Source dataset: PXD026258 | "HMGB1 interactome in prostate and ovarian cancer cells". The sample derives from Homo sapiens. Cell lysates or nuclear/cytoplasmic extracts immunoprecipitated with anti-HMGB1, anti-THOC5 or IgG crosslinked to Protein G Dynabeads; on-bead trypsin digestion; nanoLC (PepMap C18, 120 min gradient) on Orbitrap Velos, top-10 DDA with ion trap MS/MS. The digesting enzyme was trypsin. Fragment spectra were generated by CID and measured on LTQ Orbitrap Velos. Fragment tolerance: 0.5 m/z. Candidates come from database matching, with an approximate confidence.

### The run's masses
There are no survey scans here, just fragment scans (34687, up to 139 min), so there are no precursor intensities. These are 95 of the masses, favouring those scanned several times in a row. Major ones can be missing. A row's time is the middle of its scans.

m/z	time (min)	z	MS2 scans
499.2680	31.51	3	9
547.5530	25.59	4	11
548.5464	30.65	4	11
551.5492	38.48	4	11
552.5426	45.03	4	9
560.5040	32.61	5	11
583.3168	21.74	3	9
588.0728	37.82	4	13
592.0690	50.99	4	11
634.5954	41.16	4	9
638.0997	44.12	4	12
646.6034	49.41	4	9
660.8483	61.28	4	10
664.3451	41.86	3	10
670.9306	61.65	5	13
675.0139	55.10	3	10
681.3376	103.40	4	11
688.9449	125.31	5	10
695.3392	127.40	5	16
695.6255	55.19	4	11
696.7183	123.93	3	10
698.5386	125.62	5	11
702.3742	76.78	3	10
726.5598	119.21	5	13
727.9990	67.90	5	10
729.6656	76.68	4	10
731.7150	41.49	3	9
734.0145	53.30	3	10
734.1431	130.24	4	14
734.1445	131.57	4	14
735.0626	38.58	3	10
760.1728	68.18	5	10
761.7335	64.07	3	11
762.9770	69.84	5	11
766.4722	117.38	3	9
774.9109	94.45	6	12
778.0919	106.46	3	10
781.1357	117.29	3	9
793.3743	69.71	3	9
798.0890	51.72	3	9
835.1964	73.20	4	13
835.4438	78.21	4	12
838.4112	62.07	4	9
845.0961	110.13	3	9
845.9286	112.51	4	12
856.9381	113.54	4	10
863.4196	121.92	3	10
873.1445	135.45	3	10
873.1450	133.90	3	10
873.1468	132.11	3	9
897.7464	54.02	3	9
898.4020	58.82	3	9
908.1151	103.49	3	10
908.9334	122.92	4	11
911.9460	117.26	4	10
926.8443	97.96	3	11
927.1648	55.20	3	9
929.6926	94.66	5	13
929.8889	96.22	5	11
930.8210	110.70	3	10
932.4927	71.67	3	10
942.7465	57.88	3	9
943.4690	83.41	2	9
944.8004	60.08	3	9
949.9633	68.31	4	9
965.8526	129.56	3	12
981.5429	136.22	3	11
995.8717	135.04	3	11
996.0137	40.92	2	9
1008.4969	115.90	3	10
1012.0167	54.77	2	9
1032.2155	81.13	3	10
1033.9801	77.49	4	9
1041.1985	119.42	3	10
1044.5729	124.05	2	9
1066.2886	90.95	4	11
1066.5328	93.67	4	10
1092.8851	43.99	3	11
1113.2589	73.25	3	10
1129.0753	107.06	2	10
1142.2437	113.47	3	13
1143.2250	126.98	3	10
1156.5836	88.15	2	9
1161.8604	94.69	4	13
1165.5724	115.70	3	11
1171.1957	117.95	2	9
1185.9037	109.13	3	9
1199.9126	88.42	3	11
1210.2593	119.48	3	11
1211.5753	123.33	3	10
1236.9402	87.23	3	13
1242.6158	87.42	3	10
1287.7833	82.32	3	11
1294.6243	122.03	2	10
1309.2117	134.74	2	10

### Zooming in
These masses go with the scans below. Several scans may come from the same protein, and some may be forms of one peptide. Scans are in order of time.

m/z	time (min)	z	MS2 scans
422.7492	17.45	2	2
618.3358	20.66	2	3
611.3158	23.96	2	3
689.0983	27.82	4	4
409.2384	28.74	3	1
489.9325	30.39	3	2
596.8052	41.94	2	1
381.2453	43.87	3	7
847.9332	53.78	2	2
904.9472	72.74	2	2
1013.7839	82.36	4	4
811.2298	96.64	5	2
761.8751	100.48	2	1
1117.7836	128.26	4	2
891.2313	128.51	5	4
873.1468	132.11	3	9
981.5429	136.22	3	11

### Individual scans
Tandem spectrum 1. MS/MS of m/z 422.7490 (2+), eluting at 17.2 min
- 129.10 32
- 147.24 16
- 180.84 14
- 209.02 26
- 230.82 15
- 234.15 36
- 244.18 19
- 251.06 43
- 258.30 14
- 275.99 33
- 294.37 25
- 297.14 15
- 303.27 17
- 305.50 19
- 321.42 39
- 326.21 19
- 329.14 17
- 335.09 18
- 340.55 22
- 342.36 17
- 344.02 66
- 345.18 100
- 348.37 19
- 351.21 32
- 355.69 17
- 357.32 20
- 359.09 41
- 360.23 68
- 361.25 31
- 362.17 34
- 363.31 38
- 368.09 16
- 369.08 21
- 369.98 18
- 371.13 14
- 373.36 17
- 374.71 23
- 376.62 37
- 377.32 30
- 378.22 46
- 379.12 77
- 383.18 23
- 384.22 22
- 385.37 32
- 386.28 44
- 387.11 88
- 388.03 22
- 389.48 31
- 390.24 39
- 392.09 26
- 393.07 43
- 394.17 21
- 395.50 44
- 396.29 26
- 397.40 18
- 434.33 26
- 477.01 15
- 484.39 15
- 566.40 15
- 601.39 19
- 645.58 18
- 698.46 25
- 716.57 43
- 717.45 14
Ions assigned:
345.18: y3
716.57: y8
129.10: y1-18
698.46: b8
601.39: b7
244.18: y2
147.24: y1
717.45: y8 13C
Proposed peptide: KATGAATPK
Assignment confidence: toss-up
Source protein: Histone H1.4 (H1-4, P10412), if the peptide is right

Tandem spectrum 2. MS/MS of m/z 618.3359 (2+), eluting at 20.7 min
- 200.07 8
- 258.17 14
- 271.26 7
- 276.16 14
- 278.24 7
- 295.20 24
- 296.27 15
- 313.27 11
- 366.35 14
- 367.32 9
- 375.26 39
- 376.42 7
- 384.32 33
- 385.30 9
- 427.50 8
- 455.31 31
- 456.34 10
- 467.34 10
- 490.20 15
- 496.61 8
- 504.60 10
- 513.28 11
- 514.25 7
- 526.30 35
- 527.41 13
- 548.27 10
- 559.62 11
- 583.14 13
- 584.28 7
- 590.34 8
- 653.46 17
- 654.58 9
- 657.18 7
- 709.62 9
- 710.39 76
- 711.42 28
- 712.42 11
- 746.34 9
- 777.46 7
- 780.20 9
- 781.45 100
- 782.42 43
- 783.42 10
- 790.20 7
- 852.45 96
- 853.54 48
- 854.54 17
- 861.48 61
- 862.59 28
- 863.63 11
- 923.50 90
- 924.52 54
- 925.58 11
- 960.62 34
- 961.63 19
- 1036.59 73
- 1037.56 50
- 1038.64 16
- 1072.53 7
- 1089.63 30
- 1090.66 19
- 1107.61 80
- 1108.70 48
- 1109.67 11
Ions assigned:
781.45: y7
852.45: y8
923.50: y9
1107.61: y11
710.39: y6
1036.59: y10
861.48: b9
924.52: y9 13C
1037.56: y10 13C
853.54: y8 13C
1108.70: y11 13C
782.42: y7 13C
375.26: y3
526.30: b6
960.62: b10
384.32: b4
455.31: b5
1089.63: b11
862.59: b9 13C
711.42: y6 13C
295.20: b3-18
1090.66: b11 13C
961.63: b10 13C
653.46: y5
490.20: y4
258.17: y2-18
276.16: y2
366.35: b4-18
527.41: b6 13C
313.27: b3
456.34: b5 13C
385.30: b4 13C
654.58: y5 13C
746.34: b8
200.07: b2
376.42: y3 13C
1072.53: b11-17
Proposed peptide: KALAAAGYDVEK
Assignment confidence: near certain
Source protein: Histone H1.4 (H1-4, P10412) (or a close relative)

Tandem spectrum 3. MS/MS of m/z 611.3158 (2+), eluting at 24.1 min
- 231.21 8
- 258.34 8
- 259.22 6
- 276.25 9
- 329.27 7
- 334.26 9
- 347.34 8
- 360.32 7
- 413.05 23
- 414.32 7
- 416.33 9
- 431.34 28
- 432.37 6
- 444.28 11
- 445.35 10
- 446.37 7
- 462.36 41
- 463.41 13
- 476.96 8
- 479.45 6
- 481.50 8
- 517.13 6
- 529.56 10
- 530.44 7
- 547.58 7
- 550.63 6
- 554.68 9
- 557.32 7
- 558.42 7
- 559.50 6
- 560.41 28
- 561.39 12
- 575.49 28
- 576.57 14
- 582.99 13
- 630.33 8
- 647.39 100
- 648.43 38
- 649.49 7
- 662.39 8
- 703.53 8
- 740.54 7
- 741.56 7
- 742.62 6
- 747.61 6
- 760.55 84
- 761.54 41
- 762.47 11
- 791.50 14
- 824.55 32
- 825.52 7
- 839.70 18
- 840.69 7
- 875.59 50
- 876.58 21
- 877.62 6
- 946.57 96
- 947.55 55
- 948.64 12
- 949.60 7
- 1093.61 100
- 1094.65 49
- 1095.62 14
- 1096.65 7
Ions assigned:
647.39: y6
1093.61: y10
946.57: y9
760.55: y7
947.55: y9 13C
875.59: y8
1094.65: y10 13C
761.54: y7 13C
462.36: b4
648.43: y6 13C
560.41: y5
575.49: b5
431.34: y4
876.58: y8 13C
791.50: b7
576.57: b5 13C
463.41: b4 13C
561.39: y5 13C
444.28: b4-18
276.25: b2
662.39: b6
347.34: b3
630.33: y6-17
258.34: b2-18
329.27: b3-18
557.32: b5-18
414.32: y4-17
360.32: y3
432.37: y4 13C
Proposed peptide: KFADLSEAANR
Assignment confidence: near certain
Source protein: Vimentin (VIM, P08670)

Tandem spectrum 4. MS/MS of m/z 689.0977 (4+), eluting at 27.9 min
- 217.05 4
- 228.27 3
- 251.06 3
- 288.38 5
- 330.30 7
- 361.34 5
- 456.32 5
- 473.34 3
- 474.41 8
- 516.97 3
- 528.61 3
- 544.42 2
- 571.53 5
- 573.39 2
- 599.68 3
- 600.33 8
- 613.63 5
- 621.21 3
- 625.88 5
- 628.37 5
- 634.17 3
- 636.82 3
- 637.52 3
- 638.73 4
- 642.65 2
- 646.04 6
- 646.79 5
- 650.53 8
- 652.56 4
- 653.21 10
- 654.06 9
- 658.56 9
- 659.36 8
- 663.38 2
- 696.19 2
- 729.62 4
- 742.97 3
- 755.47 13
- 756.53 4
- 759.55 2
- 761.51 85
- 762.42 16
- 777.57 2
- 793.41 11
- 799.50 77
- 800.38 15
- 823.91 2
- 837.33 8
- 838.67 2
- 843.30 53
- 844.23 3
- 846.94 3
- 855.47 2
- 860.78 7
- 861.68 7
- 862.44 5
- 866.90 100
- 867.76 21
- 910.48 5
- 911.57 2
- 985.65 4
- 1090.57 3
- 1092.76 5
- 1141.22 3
Ions assigned:
866.90: y17^2
761.51: b16^2
793.41: y16-17^2 or y16-18^2
628.37: y6-18
Proposed peptide: GTLASSGDGFEEGLTVATVVESALCALR
Assignment confidence: toss-up
Source protein: Serine/threonine-protein kinase PLK3 (PLK3, Q9H4B4), if the peptide is right

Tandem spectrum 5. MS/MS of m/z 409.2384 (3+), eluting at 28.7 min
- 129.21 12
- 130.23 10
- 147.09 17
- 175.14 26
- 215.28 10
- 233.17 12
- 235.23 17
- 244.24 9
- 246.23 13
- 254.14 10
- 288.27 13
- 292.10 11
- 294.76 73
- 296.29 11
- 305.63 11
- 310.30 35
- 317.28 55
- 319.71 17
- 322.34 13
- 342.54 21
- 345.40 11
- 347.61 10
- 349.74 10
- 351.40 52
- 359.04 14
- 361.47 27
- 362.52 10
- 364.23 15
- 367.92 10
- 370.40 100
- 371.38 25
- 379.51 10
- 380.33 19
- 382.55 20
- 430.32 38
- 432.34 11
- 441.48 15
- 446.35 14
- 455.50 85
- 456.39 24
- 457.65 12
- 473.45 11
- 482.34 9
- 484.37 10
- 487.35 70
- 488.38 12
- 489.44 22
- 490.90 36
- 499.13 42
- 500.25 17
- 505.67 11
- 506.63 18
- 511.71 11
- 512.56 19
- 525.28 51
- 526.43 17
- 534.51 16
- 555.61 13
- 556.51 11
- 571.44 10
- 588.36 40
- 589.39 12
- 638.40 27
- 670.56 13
Ions assigned:
370.40: b7^2
455.50: b9^2
294.76: y6^2
487.35: y5
317.28: y3
351.40: y7^2
525.28: b5
588.36: y6
430.32: y4
490.90: b10^2
638.40: b6
175.14: y1
319.71: b6^2
246.23: y2
589.39: y6 13C
488.38: y5 13C
254.14: b2
Proposed peptide: RPN[Deamidated]GVITGLAAR
Assignment confidence: very likely
Source protein: UAP56-interacting factor (FYTTD1, Q96QD9)

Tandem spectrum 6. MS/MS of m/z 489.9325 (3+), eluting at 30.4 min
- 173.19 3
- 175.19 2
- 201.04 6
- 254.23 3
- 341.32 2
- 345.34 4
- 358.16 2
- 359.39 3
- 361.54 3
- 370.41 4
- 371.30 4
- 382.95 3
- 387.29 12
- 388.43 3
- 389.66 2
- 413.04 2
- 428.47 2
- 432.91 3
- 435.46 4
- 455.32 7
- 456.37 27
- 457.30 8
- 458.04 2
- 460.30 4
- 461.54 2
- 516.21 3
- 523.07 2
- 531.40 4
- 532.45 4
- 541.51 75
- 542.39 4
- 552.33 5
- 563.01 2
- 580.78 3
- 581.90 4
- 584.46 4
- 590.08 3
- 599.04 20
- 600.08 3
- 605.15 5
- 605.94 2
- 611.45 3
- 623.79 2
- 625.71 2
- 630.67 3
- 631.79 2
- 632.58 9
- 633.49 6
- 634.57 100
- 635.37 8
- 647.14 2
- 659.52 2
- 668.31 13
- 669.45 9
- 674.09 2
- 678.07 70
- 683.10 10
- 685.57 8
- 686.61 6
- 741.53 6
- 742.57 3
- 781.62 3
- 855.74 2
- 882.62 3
Ions assigned:
634.57: y12^2
541.51: y10^2
678.07: y13^2
456.37: a5
599.04: y11^2
387.29: b4
741.53: y7
371.30: y7^2
531.40: y5
460.30: y4
345.34: y3
435.46: y8^2
254.23: b3-18
388.43: b4 13C
742.57: y7 13C
175.19: y1
Proposed peptide: ISADPDKPLADGIR
Assignment confidence: near certain
Source protein: Transcription elongation factor SPT6 (SUPT6H, Q7KZ85)

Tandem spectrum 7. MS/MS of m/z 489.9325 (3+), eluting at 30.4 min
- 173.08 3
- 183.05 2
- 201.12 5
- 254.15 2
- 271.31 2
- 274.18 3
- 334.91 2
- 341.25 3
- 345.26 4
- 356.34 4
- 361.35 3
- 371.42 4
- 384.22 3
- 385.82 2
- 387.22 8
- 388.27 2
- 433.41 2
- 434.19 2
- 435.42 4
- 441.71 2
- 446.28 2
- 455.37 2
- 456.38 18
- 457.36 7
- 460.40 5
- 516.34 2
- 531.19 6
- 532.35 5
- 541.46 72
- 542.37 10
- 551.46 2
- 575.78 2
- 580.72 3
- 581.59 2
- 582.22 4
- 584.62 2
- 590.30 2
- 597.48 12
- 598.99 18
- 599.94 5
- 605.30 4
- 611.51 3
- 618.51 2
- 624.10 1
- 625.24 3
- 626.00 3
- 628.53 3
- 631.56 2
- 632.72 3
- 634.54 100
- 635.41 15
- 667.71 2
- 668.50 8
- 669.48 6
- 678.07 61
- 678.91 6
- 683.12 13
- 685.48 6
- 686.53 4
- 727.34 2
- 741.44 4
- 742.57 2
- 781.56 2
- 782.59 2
Same precursor as scan 6 and at about the same time. Shared peaks include scan 6's y3, y5, y7, y8^2, y10^2, y11^2, y12^2 and y13^2.
Ions assigned:
634.54: y12^2
541.46: y10^2
678.07: y13^2
456.38: a5
598.99: y11^2
387.22: b4
531.19: y5
201.12: b2
435.42: y8^2
741.44: y7
345.26: y3
254.15: b3-18
388.27: b4 13C
727.34: b7
742.57: y7 13C
Proposed peptide: ISADPDKPLADGIR
Assignment confidence: near certain
Source protein: Transcription elongation factor SPT6 (SUPT6H, Q7KZ85)

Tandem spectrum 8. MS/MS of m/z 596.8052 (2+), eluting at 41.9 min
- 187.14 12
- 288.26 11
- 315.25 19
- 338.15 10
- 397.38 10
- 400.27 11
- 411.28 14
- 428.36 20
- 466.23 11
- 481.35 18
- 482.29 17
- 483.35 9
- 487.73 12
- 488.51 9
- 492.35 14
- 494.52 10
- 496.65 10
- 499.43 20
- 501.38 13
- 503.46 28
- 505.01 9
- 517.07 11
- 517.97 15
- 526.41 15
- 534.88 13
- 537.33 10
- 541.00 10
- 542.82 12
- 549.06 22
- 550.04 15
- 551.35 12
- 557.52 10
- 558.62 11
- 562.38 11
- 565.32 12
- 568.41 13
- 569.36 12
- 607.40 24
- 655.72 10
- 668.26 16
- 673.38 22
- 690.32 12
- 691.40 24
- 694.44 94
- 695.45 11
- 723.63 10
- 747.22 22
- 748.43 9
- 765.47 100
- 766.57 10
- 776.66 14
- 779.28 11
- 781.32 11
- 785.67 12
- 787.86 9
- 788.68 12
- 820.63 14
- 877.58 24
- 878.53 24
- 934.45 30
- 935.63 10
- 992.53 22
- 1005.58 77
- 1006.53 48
Ions assigned:
765.47: y7
694.44: y6
878.53: y8
607.40: y5
992.53: y9
499.43: b5
428.36: b4
315.25: b3
481.35: b5-18
492.35: y4
411.28: b4-17
568.41: b6-18
695.45: y6 13C
400.27: a4
766.57: y7 13C
Proposed peptide: SLNLASDMVSR
Assignment confidence: near certain
Source protein: Protein Aster-C (GRAMD1C, Q8IYS0)

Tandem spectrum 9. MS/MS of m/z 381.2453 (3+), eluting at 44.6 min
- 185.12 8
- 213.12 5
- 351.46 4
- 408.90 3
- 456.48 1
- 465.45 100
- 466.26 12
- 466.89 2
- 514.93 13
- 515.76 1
Ions assigned:
465.45: y8^2
514.93: y9^2
185.12: a2
213.12: b2
Proposed peptide: IVERAAAKRK
Assignment confidence: toss-up
Source protein: Lymphoid-specific helicase (HELLS, Q9NRZ9), if the peptide is right

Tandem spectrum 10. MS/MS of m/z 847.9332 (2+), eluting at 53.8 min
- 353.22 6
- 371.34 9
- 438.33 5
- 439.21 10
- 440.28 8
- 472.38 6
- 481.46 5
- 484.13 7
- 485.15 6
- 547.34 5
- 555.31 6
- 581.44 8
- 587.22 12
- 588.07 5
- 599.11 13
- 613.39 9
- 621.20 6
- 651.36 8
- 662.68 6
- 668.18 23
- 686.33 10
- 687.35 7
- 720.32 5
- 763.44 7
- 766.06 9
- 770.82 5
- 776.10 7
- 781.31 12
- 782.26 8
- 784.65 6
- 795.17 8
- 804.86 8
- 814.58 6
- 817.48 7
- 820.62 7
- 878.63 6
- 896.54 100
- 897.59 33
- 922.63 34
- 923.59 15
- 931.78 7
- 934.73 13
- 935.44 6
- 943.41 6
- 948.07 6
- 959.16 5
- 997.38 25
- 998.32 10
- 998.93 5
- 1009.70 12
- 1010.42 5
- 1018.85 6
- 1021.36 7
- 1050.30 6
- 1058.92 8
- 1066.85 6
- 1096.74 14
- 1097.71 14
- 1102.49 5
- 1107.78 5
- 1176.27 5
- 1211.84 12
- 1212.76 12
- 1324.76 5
Ions assigned:
896.54: y8 or b8
1096.74: y10
599.11: b5
587.22: y5
1211.84: y11
1009.70: y9 or b9
686.33: b6 or y6
371.34: y3 or b3
581.44: b5-18
472.38: y4
588.07: y5 13C
Proposed peptide: [Delta:H(2)C(2)]-ETNLDSLPLVDTHSK
Assignment confidence: very likely
Source protein: Vimentin (VIM, P08670)

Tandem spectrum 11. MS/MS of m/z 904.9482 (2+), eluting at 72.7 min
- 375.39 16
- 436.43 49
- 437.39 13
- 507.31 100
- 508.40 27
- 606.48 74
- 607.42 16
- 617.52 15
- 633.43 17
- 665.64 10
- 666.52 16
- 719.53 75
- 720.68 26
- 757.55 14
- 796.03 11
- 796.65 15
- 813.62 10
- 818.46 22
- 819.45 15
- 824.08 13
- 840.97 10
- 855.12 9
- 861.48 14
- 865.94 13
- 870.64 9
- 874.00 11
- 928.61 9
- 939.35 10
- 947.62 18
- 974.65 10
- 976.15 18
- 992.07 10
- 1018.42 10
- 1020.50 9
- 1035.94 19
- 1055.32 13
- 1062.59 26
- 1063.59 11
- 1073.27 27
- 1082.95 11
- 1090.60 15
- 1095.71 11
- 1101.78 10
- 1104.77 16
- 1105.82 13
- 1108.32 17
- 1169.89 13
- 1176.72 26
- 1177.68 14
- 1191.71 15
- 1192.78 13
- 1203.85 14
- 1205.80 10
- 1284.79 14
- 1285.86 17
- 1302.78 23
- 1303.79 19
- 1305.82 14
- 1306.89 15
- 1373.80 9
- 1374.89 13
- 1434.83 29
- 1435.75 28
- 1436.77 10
Ions assigned:
507.31: y5
719.53: y7
606.48: y6
436.43: y4
1434.83: y13
1435.75: y13 13C
508.40: y5 13C
720.68: y7 13C
1062.59: y10
1176.72: y11
1302.78: b11
1303.79: b11 13C
947.62: y9
633.43: b5
375.39: b3
607.42: y6 13C
1090.60: b9
1305.82: y12
1284.79: b11-18
1177.68: y11 13C
437.39: y4 13C
1063.59: y10 13C
1373.80: b12
Proposed peptide: NFIEENDEVLVAGFGR
Assignment confidence: near certain
Source protein: Small ribosomal subunit protein uS12 (RPS23, P62266)

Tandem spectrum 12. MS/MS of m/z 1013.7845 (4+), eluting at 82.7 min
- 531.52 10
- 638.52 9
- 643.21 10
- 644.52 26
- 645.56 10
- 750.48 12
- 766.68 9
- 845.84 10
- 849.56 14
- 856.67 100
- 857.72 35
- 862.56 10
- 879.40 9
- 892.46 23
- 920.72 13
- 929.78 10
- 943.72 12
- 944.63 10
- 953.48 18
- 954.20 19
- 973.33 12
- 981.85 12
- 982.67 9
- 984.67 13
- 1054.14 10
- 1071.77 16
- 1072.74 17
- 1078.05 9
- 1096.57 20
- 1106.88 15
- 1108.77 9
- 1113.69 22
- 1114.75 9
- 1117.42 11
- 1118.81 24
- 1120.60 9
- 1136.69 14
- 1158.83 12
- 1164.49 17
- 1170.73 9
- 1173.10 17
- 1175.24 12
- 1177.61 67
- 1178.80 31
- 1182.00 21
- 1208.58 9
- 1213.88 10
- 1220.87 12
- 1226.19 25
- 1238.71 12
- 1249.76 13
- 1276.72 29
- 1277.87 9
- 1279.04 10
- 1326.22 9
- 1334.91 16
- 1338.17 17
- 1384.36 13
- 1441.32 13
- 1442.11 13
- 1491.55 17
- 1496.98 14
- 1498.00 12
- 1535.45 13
Ions assigned:
856.67: y8
857.72: y8 13C
1276.72: b21^2
644.52: y6
1182.00: y21^2
1338.17: y24^2
1071.77: y10
1106.88: b18^2
1136.69: b9
1249.76: b10
920.72: y17^2
1441.32: b24^2
984.67: y9
645.56: y6 13C
531.52: y5
766.68: b6
879.40: b7
1170.73: y11
Proposed peptide: KLHEEEIQELQAQIQEQHVQIDVDVSKPDLTAALR via the M+1 peak
Assignment confidence: toss-up
Other contenders: KLHEEEIQELQAQIQ[Deamidated]EQHVQIDVDVSKPDLTAALR - long shot; KLHEEEIQELQAQIQEQ[Deamidated]HVQIDVDVSKPDLTAALR - long shot; KLHEEEIQELQAQ[Deamidated]IQEQHVQIDVDVSKPDLTAALR - long shot
Source protein: Vimentin (VIM, P08670), if the peptide is right

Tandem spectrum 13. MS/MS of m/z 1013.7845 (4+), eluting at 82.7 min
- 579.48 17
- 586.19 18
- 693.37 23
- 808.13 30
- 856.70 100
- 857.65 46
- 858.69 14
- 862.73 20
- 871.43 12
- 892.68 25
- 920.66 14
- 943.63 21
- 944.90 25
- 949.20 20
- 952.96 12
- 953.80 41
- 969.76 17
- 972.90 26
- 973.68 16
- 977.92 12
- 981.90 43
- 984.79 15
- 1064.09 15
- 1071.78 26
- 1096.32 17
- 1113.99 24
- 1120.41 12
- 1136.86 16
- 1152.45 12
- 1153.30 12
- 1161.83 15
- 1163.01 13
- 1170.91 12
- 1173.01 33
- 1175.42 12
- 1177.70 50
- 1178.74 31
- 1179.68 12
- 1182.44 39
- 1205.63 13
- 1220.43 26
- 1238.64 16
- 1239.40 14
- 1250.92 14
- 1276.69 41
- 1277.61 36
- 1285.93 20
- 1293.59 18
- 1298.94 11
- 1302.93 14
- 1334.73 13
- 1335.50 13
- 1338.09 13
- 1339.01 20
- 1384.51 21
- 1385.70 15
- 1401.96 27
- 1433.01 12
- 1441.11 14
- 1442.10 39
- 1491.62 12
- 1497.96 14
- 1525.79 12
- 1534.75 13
Ions assigned:
856.70: y8
857.65: y8 13C
1276.69: b21^2
1401.96: y25^2
972.90: y26^3
1220.43: b20^2
1071.78: y10
1285.93: y12
586.19: y11^2
1096.32: y29^3
1136.86: b9 or b29^3
1238.64: y22^2
984.79: y9
920.66: y17^2
1338.09: y24^2
1534.75: b26^2
1170.91: y11
Proposed peptide: KLHEEEIQELQAQIQEQHVQIDVDVSKPDLTAALR via the M+1 peak
Assignment confidence: long shot
Other contenders: KLHEEEIQELQAQIQEQHVQ[Deamidated]IDVDVSKPDLTAALR - long shot; KLHEEEIQELQAQIQEQ[Deamidated]HVQIDVDVSKPDLTAALR - long shot; KLHEEEIQELQAQIQ[Deamidated]EQHVQIDVDVSKPDLTAALR - long shot
Source protein: Vimentin (VIM, P08670), if the peptide is right

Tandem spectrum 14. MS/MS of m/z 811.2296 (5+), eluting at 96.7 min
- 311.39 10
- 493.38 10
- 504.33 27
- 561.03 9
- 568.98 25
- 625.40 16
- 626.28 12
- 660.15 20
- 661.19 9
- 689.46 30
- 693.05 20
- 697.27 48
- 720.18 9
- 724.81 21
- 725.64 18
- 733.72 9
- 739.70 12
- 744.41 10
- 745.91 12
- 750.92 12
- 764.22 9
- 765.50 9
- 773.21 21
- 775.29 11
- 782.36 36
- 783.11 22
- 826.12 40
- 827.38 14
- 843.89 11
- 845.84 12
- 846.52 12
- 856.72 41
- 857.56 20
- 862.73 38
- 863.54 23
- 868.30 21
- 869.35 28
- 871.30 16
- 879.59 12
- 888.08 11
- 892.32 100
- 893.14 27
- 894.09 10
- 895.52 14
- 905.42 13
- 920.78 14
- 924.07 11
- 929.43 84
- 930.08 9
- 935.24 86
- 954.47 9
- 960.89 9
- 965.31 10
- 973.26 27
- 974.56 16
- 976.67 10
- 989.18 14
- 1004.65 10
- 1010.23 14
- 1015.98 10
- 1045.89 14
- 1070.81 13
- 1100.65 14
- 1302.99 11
Ions assigned:
892.32: y24^3
935.24: y25^3
856.72: y8
826.12: y22^3
689.46: b11^2
504.33: b8^2
568.98: b9^2
724.81: b12^2
857.56: y8 13C
625.40: b10^2
920.78: y17^2
989.18: y18^2
879.59: b7
Proposed peptide: KLHEEEIQELQAQIQEQHVQIDVDVSKPDLTAALR via the M+1 peak
Assignment confidence: likely
Source protein: Vimentin (VIM, P08670), if the peptide is right

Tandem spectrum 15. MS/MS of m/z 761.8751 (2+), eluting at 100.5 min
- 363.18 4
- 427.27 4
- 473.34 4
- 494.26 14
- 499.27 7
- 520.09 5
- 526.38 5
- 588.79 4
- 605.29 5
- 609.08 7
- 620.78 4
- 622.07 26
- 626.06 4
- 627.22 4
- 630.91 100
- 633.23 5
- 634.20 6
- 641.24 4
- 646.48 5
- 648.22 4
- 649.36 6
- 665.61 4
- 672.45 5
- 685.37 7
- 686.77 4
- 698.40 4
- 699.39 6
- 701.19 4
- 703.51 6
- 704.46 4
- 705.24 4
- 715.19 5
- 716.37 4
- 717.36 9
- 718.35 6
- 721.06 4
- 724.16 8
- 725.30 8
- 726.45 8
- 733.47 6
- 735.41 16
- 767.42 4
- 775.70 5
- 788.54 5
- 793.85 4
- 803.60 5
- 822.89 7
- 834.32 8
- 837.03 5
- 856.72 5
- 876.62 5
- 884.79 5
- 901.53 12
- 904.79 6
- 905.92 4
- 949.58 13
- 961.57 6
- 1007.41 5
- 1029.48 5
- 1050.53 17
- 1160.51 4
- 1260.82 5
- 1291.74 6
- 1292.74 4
Ions assigned:
630.91: y11^2
622.07: y5 or y11-18^2
1050.53: y9
735.41: y6
494.26: y4
949.58: y8
901.53: b8
717.36: y6-18
834.32: y7
1291.74: b11
788.54: b7
1029.48: b9
1260.82: y11
605.29: y5-17
473.34: b4
1292.74: b11 13C
363.18: y3
1160.51: b10
Proposed peptide: DFPITDVLQMMGR
Assignment confidence: near certain
Source protein: Activating signal cointegrator 1 complex subunit 3 (ASCC3, Q8N3C0)

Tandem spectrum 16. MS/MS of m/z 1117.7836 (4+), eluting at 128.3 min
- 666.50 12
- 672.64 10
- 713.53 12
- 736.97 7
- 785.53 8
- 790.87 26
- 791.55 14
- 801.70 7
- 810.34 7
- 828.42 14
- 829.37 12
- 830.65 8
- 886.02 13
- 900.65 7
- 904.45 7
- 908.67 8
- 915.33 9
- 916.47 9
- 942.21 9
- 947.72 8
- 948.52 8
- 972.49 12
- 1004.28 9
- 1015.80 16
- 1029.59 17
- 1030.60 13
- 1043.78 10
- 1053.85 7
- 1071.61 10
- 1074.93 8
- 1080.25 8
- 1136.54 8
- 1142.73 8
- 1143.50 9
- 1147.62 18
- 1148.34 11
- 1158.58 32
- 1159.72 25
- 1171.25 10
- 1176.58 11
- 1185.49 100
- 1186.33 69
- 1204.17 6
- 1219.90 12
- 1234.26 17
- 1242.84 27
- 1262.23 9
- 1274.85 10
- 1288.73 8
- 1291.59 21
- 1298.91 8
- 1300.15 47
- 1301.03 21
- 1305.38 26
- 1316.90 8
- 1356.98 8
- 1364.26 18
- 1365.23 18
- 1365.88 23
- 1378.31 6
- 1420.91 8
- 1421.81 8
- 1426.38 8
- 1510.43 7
Ions assigned:
1185.49: y21^2
1158.58: b10
1159.72: b10 13C
1364.26: y24^2
1029.59: b9
1015.80: y18^2
1030.60: b9 13C
666.50: y6
916.47: b8
1136.54: y20^2
1420.91: y25^2
1298.91: y34^3
947.72: y25^3
736.97: y13^2
Proposed peptide: QALDM[Oxidation]ILDLEPDEELEDNPNQSDLIEQAAEMLYGLIHAR
Assignment confidence: very likely
Source protein: Casein kinase II subunit beta (CSNK2B, P67870)

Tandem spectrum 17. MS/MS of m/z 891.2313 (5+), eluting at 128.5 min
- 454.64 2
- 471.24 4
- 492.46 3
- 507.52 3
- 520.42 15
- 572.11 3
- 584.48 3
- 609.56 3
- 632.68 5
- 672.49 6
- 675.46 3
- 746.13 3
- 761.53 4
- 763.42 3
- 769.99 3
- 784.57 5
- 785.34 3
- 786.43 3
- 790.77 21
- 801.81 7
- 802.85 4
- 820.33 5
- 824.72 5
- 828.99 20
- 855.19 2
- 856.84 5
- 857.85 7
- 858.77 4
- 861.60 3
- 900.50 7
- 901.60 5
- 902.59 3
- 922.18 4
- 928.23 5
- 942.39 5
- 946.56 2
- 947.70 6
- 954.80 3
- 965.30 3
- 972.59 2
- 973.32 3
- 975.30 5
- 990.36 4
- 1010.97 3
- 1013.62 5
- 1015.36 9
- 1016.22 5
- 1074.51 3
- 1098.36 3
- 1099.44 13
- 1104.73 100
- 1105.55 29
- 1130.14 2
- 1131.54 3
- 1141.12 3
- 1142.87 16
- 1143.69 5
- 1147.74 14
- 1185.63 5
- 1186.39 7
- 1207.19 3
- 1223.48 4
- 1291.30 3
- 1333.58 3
Compared with scan 16, the neutral mass is about 15.99 Da lighter. The peaks in common include scan 16's y18^2. Shifted by that mass: that scan's b8 to 900.50, b9 to 1013.62, b10 to 1142.87.
Ions assigned:
790.77: y21^3
1142.87: b10
1015.36: y18^2
900.50: b8
672.49: b6
1143.69: b10 13C
1013.62: b9
901.60: b8 13C
609.56: y5
Proposed peptide: QALDMILDLEPDEELEDNPNQSDLIEQAAEMLYGLIHAR
Assignment confidence: very likely
Source protein: Casein kinase II subunit beta (CSNK2B, P67870)

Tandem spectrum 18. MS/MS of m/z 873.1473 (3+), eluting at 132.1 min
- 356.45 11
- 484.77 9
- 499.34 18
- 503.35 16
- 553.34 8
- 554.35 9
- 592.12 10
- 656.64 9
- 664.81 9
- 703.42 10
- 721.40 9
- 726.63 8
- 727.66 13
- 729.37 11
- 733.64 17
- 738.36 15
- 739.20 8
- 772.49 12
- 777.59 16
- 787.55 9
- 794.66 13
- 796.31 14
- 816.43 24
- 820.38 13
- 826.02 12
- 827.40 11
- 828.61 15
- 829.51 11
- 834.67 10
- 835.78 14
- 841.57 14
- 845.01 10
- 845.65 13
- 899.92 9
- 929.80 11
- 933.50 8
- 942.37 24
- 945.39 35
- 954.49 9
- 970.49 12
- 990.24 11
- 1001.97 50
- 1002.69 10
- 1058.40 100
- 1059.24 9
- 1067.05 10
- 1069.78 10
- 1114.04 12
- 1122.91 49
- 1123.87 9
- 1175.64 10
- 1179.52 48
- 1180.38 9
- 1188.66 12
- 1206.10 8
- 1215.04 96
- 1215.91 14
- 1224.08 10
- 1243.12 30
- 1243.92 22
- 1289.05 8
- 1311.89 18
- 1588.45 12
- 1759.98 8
Ions assigned:
1122.91: y20^2
1179.52: b22^2
945.39: y17^2
729.37: b7
592.12: y5
1067.05: y19^2
845.01: y15^2
721.40: b14^2
664.81: b13^2
933.50: y8
Proposed peptide: ITSALRSLSNATIINEEVLNAM[Oxidation]LK
Assignment confidence: very likely
Source protein: Signal recognition particle subunit SRP54 (SRP54, P61011)

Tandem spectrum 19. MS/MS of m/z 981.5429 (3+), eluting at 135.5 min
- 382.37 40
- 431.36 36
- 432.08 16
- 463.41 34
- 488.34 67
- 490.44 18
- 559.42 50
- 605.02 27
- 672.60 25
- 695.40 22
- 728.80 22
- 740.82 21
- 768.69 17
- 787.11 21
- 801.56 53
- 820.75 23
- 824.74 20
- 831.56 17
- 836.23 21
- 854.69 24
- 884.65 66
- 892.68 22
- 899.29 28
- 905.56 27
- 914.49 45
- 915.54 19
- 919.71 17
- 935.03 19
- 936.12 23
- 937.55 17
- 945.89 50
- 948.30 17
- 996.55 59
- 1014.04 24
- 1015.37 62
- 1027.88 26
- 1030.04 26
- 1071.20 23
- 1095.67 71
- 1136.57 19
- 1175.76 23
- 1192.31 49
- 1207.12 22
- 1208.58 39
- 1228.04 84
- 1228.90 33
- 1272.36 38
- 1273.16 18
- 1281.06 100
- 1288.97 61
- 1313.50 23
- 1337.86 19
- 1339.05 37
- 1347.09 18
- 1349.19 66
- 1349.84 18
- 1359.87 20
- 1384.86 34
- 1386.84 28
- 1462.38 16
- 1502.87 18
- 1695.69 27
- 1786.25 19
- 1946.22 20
Ions assigned: none made
Proposed peptide: no reliable match

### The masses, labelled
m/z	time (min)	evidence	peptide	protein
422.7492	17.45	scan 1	KATGAATPK (only a guess)	H1-4, if the peptide is right
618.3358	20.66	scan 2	KALAAAGYDVEK	H1-4 (or a close relative)
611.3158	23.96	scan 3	KFADLSEAANR	VIM
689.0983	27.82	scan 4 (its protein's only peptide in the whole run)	GTLASSGDGFEEGLTVATVVESALCALR (uncertain)	PLK3, if the peptide is right (rests on one peptide)
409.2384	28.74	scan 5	RPN[Deamidated]GVITGLAAR	FYTTD1
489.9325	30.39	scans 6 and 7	ISADPDKPLADGIR	SUPT6H
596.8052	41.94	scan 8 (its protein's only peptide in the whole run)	SLNLASDMVSR	GRAMD1C (rests on one peptide)
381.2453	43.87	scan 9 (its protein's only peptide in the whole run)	IVERAAAKRK (uncertain)	HELLS, if the peptide is right (rests on one peptide)
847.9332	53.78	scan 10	[Delta:H(2)C(2)]-ETNLDSLPLVDTHSK	VIM
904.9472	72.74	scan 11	NFIEENDEVLVAGFGR	RPS23
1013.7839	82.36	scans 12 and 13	KLHEEEIQELQAQIQEQHVQIDVDVSKPDLTAALR via the M+1 peak (uncertain)	VIM, if the peptide is right
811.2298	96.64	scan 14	KLHEEEIQELQAQIQEQHVQIDVDVSKPDLTAALR via the M+1 peak (uncertain)	VIM, if the peptide is right
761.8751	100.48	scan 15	DFPITDVLQMMGR	ASCC3
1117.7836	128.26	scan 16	QALDM[Oxidation]ILDLEPDEELEDNPNQSDLIEQAAEMLYGLIHAR	CSNK2B
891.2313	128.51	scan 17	QALDMILDLEPDEELEDNPNQSDLIEQAAEMLYGLIHAR	CSNK2B
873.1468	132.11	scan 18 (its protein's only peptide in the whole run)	ITSALRSLSNATIINEEVLNAM[Oxidation]LK	SRP54 (rests on one peptide)
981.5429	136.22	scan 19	no label	-

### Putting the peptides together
- Scans 3 and 10: 2 peptides of Vimentin (VIM, P08670). These scans cover residues 294-304 and 425-439 of its 466 residues. Scans 12, 13 and 14 may belong here too.